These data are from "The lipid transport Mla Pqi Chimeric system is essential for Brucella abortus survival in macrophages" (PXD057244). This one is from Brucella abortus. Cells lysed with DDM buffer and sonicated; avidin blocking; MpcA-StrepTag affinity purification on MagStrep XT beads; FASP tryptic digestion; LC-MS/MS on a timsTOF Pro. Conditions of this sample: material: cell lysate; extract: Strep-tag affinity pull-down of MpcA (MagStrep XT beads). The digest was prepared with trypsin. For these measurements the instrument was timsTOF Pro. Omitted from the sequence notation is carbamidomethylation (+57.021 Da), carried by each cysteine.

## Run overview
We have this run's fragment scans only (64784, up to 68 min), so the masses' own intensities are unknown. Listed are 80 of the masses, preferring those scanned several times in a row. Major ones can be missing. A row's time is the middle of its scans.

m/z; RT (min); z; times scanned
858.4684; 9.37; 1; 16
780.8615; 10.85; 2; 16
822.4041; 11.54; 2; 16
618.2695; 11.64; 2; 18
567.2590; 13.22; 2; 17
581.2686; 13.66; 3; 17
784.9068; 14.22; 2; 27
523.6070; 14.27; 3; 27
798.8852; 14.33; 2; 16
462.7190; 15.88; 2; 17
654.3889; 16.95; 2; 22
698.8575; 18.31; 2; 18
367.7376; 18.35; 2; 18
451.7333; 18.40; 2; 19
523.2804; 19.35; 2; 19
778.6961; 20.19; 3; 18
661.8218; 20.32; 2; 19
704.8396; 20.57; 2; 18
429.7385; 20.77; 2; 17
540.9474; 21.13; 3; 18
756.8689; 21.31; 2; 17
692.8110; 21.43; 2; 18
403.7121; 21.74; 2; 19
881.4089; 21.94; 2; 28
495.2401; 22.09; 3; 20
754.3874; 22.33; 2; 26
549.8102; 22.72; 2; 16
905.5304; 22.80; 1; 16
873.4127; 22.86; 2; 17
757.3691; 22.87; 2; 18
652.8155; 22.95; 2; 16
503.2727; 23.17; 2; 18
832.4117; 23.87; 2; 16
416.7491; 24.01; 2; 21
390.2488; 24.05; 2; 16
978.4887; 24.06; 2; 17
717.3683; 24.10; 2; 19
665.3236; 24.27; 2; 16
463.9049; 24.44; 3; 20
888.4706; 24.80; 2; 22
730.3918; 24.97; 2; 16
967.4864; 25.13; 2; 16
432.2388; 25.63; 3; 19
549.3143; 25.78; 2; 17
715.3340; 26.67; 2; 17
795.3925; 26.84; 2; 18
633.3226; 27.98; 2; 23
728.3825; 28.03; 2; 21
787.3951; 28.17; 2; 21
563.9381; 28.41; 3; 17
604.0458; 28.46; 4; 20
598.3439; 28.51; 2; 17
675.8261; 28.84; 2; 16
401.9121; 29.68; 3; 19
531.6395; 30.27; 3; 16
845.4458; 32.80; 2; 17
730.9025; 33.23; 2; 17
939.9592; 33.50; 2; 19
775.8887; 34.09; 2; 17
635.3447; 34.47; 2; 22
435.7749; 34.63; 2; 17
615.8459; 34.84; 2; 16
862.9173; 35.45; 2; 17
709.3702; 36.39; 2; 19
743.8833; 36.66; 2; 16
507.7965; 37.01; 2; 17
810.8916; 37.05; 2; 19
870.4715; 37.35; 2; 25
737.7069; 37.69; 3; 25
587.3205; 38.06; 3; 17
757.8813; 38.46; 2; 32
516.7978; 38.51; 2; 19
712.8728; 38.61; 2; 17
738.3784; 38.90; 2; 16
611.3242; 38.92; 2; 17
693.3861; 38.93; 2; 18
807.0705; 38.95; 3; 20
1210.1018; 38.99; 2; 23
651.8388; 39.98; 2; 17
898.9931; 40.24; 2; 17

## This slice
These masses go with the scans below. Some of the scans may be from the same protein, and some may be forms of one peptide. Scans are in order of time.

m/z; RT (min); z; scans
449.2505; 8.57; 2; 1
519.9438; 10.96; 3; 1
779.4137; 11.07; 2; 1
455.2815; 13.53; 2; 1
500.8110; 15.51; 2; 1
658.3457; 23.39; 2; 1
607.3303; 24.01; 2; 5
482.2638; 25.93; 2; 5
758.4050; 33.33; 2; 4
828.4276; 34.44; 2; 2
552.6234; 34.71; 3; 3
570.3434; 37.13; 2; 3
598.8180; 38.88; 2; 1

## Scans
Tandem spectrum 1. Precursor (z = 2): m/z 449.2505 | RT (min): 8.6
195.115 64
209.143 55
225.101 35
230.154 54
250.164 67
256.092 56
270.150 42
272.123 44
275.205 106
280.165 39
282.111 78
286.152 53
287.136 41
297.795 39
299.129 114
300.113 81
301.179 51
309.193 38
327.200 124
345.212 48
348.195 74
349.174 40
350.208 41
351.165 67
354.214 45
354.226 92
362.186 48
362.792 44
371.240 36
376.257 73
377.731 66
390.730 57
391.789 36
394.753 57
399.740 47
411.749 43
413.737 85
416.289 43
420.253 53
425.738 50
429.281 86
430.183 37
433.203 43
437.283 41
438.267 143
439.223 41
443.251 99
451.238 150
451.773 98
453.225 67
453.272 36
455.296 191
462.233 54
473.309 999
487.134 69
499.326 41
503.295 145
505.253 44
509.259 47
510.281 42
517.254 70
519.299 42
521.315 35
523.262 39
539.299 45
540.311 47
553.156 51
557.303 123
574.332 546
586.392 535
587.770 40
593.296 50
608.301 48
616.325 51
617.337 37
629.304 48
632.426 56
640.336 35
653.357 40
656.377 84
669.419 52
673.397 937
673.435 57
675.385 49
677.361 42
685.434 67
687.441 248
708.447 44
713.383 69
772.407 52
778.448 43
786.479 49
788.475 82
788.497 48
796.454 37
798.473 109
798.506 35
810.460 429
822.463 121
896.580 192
Fragment matches:
y4: 503.295
y5 +A: 574.332
y6 +V: 673.397
y7 +H: 810.460
b2 +SH: 225.101
b7^2+: 362.186
y3-H2O: 371.240
y5-NH3: 557.303
y6-NH3: 656.377
ANT internal: 287.136
Candidate peptides:
1. SHVANTLR [0.95]
Protein: ParB, chromosome partitioning protein ParB (parB, Q57AK0)

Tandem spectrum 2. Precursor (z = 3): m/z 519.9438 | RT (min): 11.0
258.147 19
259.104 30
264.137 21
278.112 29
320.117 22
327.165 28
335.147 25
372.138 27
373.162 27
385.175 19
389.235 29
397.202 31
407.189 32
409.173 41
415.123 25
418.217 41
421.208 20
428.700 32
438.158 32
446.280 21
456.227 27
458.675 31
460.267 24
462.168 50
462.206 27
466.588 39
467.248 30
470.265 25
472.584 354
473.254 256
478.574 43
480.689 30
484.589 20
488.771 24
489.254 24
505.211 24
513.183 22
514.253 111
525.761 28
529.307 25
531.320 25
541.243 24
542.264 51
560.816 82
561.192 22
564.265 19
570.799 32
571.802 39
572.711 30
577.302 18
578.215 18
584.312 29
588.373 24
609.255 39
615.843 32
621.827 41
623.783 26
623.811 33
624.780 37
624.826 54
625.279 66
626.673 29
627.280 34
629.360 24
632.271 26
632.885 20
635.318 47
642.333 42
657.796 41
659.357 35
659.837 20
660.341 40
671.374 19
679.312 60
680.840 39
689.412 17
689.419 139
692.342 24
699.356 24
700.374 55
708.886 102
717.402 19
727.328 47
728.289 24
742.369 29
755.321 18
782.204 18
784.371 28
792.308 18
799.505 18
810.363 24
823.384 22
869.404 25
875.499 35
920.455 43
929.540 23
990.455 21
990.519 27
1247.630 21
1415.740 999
Fragment matches:
y3 +LEK: 389.235
y4 +A: 460.267
y5 +K: 588.373
y6 +T: 689.419
y8 +AD: 875.499
y9 +D: 990.519
y11 +EK: 1247.630
y12^2+ +A: 659.837
y13 +P: 1415.740
y13^3+: 472.584
b9: 869.404
y2-H2O: 258.147
y13-H2O^2+: 699.356
Candidate peptides:
1. AAPAEKDADTKALEK [0.99]
Protein: ParB, chromosome partitioning protein ParB (parB, Q57AK0)

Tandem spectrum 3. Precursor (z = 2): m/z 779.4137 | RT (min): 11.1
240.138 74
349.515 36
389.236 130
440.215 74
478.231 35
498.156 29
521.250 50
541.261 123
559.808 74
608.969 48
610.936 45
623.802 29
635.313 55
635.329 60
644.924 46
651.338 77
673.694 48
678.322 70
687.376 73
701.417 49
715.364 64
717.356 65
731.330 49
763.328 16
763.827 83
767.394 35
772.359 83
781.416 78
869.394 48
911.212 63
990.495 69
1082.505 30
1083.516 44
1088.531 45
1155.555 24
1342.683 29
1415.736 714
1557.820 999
The same neutral mass as scan 2, in a different charge state and at about the same time. Recurring here: that scan's b9, y3 and y13.
Fragment matches:
y3 +LEK: 389.236
y9: 990.495
y10^2+ +K: 559.808
y13 +PAE: 1415.736
b3 +AAP: 240.138
b5 +AE: 440.215
b9: 869.394
y12-NH3^2+: 651.338
b11-NH3^2+: 541.261
precursor: 1557.820
Candidate peptides:
1. AAPAEKDADTKALEK [0.90]
Protein: ParB, chromosome partitioning protein ParB (parB, Q57AK0)

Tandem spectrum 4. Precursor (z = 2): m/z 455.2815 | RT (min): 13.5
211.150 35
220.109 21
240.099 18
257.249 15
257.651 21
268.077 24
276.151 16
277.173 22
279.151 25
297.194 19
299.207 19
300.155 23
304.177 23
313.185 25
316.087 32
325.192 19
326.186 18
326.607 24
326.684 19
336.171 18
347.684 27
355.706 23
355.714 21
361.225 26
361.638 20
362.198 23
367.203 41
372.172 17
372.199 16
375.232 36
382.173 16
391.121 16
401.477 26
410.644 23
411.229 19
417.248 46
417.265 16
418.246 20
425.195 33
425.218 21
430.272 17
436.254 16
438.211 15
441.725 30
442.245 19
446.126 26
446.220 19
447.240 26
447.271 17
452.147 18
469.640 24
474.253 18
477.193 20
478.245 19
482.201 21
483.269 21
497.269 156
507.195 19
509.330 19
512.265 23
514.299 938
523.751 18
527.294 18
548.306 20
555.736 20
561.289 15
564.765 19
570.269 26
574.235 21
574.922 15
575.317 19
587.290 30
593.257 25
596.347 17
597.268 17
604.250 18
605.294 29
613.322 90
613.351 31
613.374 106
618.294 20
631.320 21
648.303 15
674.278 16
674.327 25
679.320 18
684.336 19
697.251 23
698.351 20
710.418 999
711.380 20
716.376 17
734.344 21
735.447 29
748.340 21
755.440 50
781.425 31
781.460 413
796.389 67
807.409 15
Fragment matches:
y3 +IER: 417.248
y4 +P: 514.299
y4^2+: 257.651
y5 +V: 613.374
y6 +P: 710.418
y6^2+: 355.714
y7 +A: 781.460
b3 +KAP: 297.194
b7: 735.447
y4-NH3: 497.269
y5-NH3: 596.347
Candidate peptides:
1. KAPVPIER [0.99]
Protein: ParB, chromosome partitioning protein ParB (parB, Q57AK0)

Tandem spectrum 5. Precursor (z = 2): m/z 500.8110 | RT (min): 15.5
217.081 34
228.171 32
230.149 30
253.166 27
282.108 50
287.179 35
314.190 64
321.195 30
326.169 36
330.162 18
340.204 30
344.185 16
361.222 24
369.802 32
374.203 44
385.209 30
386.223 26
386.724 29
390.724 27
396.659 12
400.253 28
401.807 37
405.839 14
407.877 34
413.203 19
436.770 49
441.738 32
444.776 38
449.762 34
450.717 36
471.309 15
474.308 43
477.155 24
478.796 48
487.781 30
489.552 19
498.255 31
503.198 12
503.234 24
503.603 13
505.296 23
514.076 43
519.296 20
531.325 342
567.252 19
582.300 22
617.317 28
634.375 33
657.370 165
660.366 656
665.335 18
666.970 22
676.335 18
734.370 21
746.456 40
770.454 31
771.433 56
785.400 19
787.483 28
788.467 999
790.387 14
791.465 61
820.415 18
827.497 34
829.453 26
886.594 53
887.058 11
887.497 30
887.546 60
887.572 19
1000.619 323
Fragment matches:
y3 +SVR: 361.222
y4 +L: 474.308
y5 +G: 531.325
y6 +E: 660.366
y7 +K: 788.467
y8 +V: 887.546
y7-H2O: 770.454
y7-NH3: 771.433
y7-NH3^2+: 386.223
precursor: 1000.619
VK internal: 228.171
Candidate peptides:
1. IVKEGLSVR [0.99]
Protein: ParB, chromosome partitioning protein ParB (parB, Q57AK0)

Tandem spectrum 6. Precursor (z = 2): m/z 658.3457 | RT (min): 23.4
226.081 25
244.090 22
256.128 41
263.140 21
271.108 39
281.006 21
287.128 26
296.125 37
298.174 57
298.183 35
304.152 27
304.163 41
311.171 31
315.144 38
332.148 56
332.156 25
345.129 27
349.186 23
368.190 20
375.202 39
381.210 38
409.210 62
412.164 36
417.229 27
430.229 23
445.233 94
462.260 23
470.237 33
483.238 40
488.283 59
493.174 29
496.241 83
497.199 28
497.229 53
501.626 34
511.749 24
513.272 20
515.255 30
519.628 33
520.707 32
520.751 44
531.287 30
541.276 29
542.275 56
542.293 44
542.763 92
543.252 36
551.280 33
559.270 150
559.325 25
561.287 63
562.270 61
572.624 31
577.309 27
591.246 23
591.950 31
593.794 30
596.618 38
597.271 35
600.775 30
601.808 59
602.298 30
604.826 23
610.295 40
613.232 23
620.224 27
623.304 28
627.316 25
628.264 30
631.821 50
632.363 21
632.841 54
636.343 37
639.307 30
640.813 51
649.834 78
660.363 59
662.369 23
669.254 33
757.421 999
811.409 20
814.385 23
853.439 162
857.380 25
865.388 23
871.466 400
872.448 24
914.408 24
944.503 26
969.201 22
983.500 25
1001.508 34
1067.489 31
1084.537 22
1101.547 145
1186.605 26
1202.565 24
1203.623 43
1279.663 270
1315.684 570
Fragment matches:
y2 +ER: 304.163
y3 +A: 375.202
y4 +L: 488.283
y5 +A: 559.325
y6 +T: 660.363
y7 +P: 757.421
y8 +N: 871.466
y10 +TE: 1101.547
y10^2+: 551.280
y11^2+ +T: 601.808
b4: 445.233
b5 +N: 559.270
y5-NH3: 542.293
y8-H2O: 853.439
y10-NH3: 1084.537
y10-H2O^2+: 542.275
y10-NH3^2+: 542.763
b3-H2O: 298.174
b6-NH3: 639.307
precursor-NH3^2+: 649.834
precursor: 1315.684
TTE internal: 332.148
Candidate peptides:
1. ITTENPTALAER [0.99]
Protein: ParB, chromosome partitioning protein ParB (parB, Q57AK0)

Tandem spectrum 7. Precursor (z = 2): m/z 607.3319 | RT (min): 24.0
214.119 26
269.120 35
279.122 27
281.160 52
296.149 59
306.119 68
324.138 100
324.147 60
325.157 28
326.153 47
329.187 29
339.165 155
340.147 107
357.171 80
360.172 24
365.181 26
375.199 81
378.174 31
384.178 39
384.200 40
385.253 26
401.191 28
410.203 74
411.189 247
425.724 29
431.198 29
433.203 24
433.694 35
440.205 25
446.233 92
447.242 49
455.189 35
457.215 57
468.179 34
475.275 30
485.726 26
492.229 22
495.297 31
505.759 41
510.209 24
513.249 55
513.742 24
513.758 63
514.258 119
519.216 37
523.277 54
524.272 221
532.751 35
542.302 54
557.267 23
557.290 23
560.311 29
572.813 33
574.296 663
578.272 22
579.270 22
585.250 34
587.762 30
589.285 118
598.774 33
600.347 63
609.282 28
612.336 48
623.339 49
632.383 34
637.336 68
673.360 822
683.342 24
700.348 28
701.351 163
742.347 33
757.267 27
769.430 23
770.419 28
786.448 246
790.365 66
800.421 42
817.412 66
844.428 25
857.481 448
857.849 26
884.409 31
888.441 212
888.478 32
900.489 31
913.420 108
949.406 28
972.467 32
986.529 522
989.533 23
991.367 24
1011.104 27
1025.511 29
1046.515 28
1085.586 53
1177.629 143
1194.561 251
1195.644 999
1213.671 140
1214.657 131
Fragment matches:
y3 +EAR: 375.199
y4 +A: 446.233
y5 +Q: 574.296
y6 +V: 673.360
y7 +L: 786.448
y8 +A: 857.481
y9 +E: 986.529
y10 +V: 1085.586
b3 +QVE: 357.171
y5-NH3: 557.267
y7-NH3: 769.430
b3-H2O: 339.165
b3-NH3: 340.147
b4-H2O: 410.203
b4-NH3: 411.189
b5-H2O: 523.277
b5-NH3: 524.272
b6-NH3: 623.339
a3: 329.187
Candidate peptides:
1. QVEALVQAEAR [0.99]
Protein: ParB, chromosome partitioning protein ParB (parB, Q57AK0)

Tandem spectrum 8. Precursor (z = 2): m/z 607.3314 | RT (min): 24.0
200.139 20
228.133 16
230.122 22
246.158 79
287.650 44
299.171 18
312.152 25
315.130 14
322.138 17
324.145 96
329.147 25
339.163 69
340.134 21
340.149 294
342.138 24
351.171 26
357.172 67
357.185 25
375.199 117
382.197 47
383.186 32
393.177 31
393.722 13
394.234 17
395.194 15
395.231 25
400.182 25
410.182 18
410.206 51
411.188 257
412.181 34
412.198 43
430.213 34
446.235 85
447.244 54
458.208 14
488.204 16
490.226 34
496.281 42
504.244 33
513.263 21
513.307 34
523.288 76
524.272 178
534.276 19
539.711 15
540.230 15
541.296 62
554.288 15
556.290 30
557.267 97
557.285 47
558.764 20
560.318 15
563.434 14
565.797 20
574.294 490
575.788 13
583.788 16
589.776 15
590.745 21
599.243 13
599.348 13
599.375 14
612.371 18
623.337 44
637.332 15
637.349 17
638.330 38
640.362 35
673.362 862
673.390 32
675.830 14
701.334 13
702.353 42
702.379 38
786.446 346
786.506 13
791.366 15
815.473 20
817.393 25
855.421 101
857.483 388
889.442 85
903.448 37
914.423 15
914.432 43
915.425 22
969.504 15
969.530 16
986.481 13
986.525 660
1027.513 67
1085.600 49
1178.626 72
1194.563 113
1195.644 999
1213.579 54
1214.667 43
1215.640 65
The same precursor as scan 7 and at about the same time. Shared peaks include scan 7's y3, y4, y5, y6, y7, y8, y9 and y10.
Fragment matches:
y2 +AR: 246.158
y3 +E: 375.199
y4 +A: 446.235
y5 +Q: 574.294
y5^2+: 287.650
y6 +V: 673.362
y7 +L: 786.446
y7^2+: 393.722
y8 +A: 857.483
y9 +E: 986.525
y10 +V: 1085.600
b2 +QV: 228.133
b3 +E: 357.172
b5 +AL: 541.296
b6 +V: 640.362
y3-H2O: 357.185
y5-NH3: 557.267
y9-NH3: 969.504
b3-H2O: 339.163
b3-NH3: 340.149
b4-H2O: 410.206
b4-NH3: 411.188
b5-H2O: 523.288
b5-NH3: 524.272
b6-NH3: 623.337
a2: 200.139
a6: 612.371
VQA internal: 299.171
QAE internal: 329.147
QAEA internal: 400.182
Candidate peptides:
1. QVEALVQAEAR [0.99]
Protein: ParB, chromosome partitioning protein ParB (parB, Q57AK0)

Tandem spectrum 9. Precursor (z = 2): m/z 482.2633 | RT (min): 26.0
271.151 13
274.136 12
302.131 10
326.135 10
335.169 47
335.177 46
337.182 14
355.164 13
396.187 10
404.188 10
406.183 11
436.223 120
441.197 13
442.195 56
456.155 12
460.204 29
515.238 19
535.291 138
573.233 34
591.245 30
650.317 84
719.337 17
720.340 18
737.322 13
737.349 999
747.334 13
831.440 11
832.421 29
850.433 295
Fragment matches:
y3 +GMK: 335.177
y4 +T: 436.223
y5 +V: 535.291
y6 +D: 650.317
y7 +S: 737.349
y8 +L: 850.433
y7-H2O: 719.337
y8-H2O: 832.421
Candidate peptides:
1. LLSDVTGMK [0.99]
Protein: ParB, chromosome partitioning protein ParB (parB, Q57AK0)

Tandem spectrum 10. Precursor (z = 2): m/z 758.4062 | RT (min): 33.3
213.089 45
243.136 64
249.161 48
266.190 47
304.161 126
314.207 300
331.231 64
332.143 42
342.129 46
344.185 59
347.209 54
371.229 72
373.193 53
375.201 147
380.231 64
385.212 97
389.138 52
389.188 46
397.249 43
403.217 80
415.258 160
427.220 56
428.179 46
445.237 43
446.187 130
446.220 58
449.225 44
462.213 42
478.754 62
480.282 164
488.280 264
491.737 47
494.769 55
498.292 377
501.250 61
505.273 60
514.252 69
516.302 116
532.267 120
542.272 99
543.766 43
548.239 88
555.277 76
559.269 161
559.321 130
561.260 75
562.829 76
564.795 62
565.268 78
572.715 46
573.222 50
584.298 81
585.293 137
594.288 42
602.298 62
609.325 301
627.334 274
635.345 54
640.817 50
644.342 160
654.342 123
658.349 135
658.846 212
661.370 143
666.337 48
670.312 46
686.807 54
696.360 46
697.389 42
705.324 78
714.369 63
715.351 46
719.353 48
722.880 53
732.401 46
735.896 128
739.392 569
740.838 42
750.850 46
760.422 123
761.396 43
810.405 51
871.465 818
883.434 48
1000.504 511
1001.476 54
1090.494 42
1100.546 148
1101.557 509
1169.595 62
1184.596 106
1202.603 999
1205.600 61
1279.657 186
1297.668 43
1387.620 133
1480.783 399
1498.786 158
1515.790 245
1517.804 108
Compared with scan 6, the neutral mass is about 200.12 Da heavier. Shared peaks include that scan's y2, y3, y4, y5, y8 and y10.
Fragment matches:
y2 +ER: 304.161
y3 +A: 375.201
y4 +L: 488.280
y5 +A: 559.321
y8 +NPT: 871.465
y9 +E: 1000.504
y10 +T: 1101.557
y11 +T: 1202.603
y12^2+ +I: 658.349
b3 +SLI: 314.207
b4 +T: 415.258
b5 +T: 516.302
y10-H2O^2+: 542.272
y11-H2O: 1184.596
y12-H2O: 1297.668
b4-H2O: 397.249
b5-H2O: 498.292
b6-H2O: 627.334
TTE internal: 332.143
ALAE internal: 385.212
TTEN internal: 446.187
y12^2+ isotope: 658.846
Candidate peptides:
1. SLITTENPTALAER [0.99]
Protein: ParB, chromosome partitioning protein ParB (parB, Q57AK0)

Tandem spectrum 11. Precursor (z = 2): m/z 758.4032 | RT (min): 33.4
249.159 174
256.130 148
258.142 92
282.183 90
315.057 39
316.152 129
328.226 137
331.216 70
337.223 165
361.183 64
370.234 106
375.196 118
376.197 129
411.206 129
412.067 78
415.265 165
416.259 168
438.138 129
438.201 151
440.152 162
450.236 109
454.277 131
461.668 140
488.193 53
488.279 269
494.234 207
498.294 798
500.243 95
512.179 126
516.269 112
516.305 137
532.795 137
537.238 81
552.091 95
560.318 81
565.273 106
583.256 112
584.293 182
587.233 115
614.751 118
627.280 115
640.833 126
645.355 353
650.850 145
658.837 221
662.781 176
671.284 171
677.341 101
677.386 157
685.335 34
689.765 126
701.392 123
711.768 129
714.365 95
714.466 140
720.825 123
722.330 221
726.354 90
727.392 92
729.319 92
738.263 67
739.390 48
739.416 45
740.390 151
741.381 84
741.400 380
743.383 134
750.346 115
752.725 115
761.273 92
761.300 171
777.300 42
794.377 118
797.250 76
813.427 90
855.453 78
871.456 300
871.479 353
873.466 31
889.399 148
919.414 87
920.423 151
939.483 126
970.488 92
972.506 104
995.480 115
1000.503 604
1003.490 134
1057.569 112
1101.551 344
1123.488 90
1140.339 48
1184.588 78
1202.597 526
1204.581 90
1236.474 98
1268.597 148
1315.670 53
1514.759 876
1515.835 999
The same precursor as scan 10 and at about the same time. Recurring here: scan 10's b5, y3, y4, y8, y9, y10 and y11.
Fragment matches:
y3 +AER: 375.196
y4 +L: 488.279
y8: 871.456
y9 +E: 1000.503
y10 +T: 1101.551
y11 +T: 1202.597
y12 +I: 1315.670
b5: 516.305
b6 +E: 645.355
y7-H2O: 739.416
y7-NH3: 740.390
y11-H2O: 1184.588
b5-H2O: 498.294
b7-H2O: 741.381
b9-H2O: 939.483
Candidate peptides:
1. SLITTENPTALAER [0.99]
Protein: ParB, chromosome partitioning protein ParB (parB, Q57AK0)

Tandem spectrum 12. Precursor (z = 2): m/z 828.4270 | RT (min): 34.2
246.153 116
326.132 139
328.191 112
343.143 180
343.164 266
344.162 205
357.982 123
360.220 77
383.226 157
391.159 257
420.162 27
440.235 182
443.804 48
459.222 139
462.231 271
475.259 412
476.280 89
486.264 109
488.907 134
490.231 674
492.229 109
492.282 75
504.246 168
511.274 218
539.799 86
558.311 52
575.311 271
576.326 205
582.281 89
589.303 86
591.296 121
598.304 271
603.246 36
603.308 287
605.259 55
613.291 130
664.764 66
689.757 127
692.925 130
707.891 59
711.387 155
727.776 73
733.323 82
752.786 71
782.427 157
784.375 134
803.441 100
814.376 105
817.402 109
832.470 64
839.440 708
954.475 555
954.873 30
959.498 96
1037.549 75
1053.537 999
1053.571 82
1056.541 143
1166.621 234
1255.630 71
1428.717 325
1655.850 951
Fragment matches:
y2 +AR: 246.153
y4 +GH: 440.235
y5 +A: 511.274
y6 +S: 598.304
y7 +L: 711.387
y8 +A: 782.427
y9 +G: 839.440
y10 +D: 954.475
y11 +V: 1053.537
y12 +I: 1166.621
y14 +DF: 1428.717
b3 +VQD: 343.164
b4 +F: 490.231
b5 +I: 603.308
b7 +VD: 817.402
y12-NH3^2+: 575.311
b3-NH3: 326.132
b13-H2O: 1255.630
a4: 462.231
precursor: 1655.850
QDF internal: 391.159
QDFI internal: 504.246
Candidate peptides:
1. VQDFIVDGALSAGHAR [0.99]
Protein: ParB, chromosome partitioning protein ParB (parB, Q57AK0)

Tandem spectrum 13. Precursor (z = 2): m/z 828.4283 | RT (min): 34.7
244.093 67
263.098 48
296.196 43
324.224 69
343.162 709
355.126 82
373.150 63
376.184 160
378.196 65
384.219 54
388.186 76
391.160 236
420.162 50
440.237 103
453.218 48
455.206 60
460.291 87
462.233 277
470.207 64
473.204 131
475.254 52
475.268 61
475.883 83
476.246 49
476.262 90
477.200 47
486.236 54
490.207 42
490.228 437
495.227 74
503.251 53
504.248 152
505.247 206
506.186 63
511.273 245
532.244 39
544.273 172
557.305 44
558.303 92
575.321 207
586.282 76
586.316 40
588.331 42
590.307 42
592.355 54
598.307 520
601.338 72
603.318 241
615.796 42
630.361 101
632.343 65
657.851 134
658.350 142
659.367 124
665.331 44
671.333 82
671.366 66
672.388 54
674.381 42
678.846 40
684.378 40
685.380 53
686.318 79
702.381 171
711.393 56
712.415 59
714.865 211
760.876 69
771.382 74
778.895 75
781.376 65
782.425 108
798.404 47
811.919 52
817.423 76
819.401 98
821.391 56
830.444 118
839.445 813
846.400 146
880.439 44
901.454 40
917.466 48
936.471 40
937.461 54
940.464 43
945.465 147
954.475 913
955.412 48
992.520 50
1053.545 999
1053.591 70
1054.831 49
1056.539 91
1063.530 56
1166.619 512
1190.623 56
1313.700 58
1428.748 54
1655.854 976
The same precursor as scan 12. The peaks in common include that scan's y5, y6, y7, y8, y9, y10, y11 and y12.
Fragment matches:
y4: 440.237
y5 +A: 511.273
y6 +S: 598.307
y7 +L: 711.393
y8 +A: 782.425
y9 +G: 839.445
y10 +D: 954.475
y11 +V: 1053.545
y12 +I: 1166.619
y13 +F: 1313.700
y14^2+ +D: 714.865
y15^2+ +Q: 778.895
b3 +VQD: 343.162
b4 +F: 490.228
b5 +I: 603.318
b6 +V: 702.381
b9 +DGA: 945.465
y10-H2O: 936.471
y10-NH3: 937.461
b4-NH3: 473.204
b5-NH3: 586.282
b6-H2O: 684.378
a4: 462.233
a5: 575.321
precursor: 1655.854
QD internal: 244.093
DFI internal: 376.184
QDF internal: 391.160
DFIV internal: 475.254
QDFI internal: 504.248
Candidate peptides:
1. VQDFIVDGALSAGHAR [0.99]
Protein: ParB, chromosome partitioning protein ParB (parB, Q57AK0)

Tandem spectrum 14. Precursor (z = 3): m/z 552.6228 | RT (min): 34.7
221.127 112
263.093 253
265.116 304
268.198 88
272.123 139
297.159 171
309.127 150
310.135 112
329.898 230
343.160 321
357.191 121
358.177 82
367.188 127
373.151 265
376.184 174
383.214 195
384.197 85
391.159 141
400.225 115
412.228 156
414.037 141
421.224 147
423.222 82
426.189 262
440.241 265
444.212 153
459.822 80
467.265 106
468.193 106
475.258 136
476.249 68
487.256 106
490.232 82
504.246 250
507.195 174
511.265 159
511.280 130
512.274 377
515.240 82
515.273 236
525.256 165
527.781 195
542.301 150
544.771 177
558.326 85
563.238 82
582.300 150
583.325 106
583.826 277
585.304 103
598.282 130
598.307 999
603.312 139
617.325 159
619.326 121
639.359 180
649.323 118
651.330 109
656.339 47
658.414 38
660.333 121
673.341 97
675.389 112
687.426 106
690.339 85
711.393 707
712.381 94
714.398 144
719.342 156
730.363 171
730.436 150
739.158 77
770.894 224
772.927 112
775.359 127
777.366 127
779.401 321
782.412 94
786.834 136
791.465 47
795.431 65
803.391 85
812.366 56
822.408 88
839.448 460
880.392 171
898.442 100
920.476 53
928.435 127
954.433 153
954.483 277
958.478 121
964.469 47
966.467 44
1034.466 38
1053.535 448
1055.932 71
The same neutral mass as scan 13, at another charge and at about the same time. The peaks in common include scan 13's y4, y5, y6, y7, y8, y9, y10 and y11.
Fragment matches:
y3 +HAR: 383.214
y4 +G: 440.241
y5 +A: 511.280
y6 +S: 598.307
y7 +L: 711.393
y8 +A: 782.412
y9 +G: 839.448
y10 +D: 954.483
y11 +V: 1053.535
y12^2+ +I: 583.826
b3 +VQD: 343.160
b4 +F: 490.232
b5 +I: 603.312
y9-NH3: 822.408
b5-H2O: 585.304
b9-NH3: 928.435
VDG internal: 272.123
DFI internal: 376.184
QDF internal: 391.159
DFIV internal: 475.258
QDFI internal: 504.246
Candidate peptides:
1. VQDFIVDGALSAGHAR [0.99]
Protein: ParB, chromosome partitioning protein ParB (parB, Q57AK0)

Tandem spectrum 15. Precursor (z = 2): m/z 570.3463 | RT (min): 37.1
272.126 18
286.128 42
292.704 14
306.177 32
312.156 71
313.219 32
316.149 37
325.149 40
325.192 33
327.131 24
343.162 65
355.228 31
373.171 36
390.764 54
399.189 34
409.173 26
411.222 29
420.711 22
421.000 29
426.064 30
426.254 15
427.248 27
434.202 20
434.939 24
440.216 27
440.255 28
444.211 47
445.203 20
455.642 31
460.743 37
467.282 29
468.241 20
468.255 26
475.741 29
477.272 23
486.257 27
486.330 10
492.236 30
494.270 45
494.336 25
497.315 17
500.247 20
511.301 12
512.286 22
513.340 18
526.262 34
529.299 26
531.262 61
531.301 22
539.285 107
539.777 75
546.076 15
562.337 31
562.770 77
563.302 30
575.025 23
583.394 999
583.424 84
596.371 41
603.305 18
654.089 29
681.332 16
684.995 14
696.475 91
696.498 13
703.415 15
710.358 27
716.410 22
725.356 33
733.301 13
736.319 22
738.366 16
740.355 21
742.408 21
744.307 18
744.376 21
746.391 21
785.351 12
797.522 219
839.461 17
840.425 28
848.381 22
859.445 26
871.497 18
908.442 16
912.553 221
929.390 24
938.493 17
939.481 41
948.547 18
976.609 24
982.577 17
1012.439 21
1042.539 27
Fragment matches:
y4: 486.330
y5 +P: 583.394
y6 +I: 696.475
y7 +T: 797.522
y8 +D: 912.553
b4: 343.162
b5 +T: 444.211
y9-H2O^2+: 497.315
b4-H2O: 325.149
b6-H2O: 539.285
GVD internal: 272.126
VDT internal: 316.149
GVDT internal: 373.171
Candidate peptides:
1. AGVDTIPVIVR [0.99]
Protein: ParB, chromosome partitioning protein ParB (parB, Q57AK0)

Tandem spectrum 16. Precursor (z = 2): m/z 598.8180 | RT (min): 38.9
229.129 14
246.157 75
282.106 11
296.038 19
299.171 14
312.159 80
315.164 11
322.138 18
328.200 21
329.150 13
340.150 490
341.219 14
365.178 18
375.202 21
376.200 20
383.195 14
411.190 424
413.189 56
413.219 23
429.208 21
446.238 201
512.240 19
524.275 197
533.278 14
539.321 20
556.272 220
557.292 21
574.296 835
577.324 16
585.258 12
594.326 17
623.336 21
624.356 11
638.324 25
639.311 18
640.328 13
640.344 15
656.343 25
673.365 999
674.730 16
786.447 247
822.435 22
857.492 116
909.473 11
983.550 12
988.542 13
Compared with scan 8, this peptide measures about 17.03 Da lighter. Shared peaks include that scan's y2, y3, y4, y5, y6, y7 and y8. Moved by the same mass: that scan's b3 to 340.150, b5 to 524.275, b6 to 623.336.
Fragment matches:
y2 +AR: 246.157
y3 +E: 375.202
y4 +A: 446.238
y5 +Q: 574.296
y6 +V: 673.365
y7 +L: 786.447
y8 +A: 857.492
b3 +[Gln->pyro-Glu]-QVE: 340.150
b4 +A: 411.190
b5 +L: 524.275
b6 +V: 623.336
b8 +QA: 822.435
y2-NH3: 229.129
y4-NH3: 429.208
y6-NH3: 656.343
b3-H2O: 322.138
a3: 312.159
a4: 383.195
VQA internal: 299.171
LVQ internal: 341.219
Candidate peptides:
1. [Gln->pyro-Glu]-QVEALVQAEAR [0.99]
Protein: ParB, chromosome partitioning protein ParB (parB, Q57AK0)

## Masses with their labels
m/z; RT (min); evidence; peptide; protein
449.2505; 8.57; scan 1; SHVANTLR; parB
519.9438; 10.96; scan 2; AAPAEKDADTKALEK; parB
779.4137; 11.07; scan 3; AAPAEKDADTKALEK; parB
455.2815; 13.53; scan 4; KAPVPIER; parB
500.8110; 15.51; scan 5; IVKEGLSVR; parB
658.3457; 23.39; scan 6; ITTENPTALAER; parB
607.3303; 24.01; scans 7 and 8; QVEALVQAEAR; parB
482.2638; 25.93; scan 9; LLSDVTGMK; parB
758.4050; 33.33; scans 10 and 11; SLITTENPTALAER; parB
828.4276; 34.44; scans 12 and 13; VQDFIVDGALSAGHAR; parB
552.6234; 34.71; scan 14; VQDFIVDGALSAGHAR; parB
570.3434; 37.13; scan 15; AGVDTIPVIVR; parB
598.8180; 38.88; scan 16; [Gln->pyro-Glu]-QVEALVQAEAR; parB

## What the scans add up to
- Scans 1, 2, 3, 4, 5, 6, 7, 8, 9, 10, 11, 12, 13, 14, 15 and 16: 10 peptides of ParB, chromosome partitioning protein ParB (parB, Q57AK0). These scans cover residues 29-36, 102-112, 165-172, 180-229 and 239-262 of its 293 residues.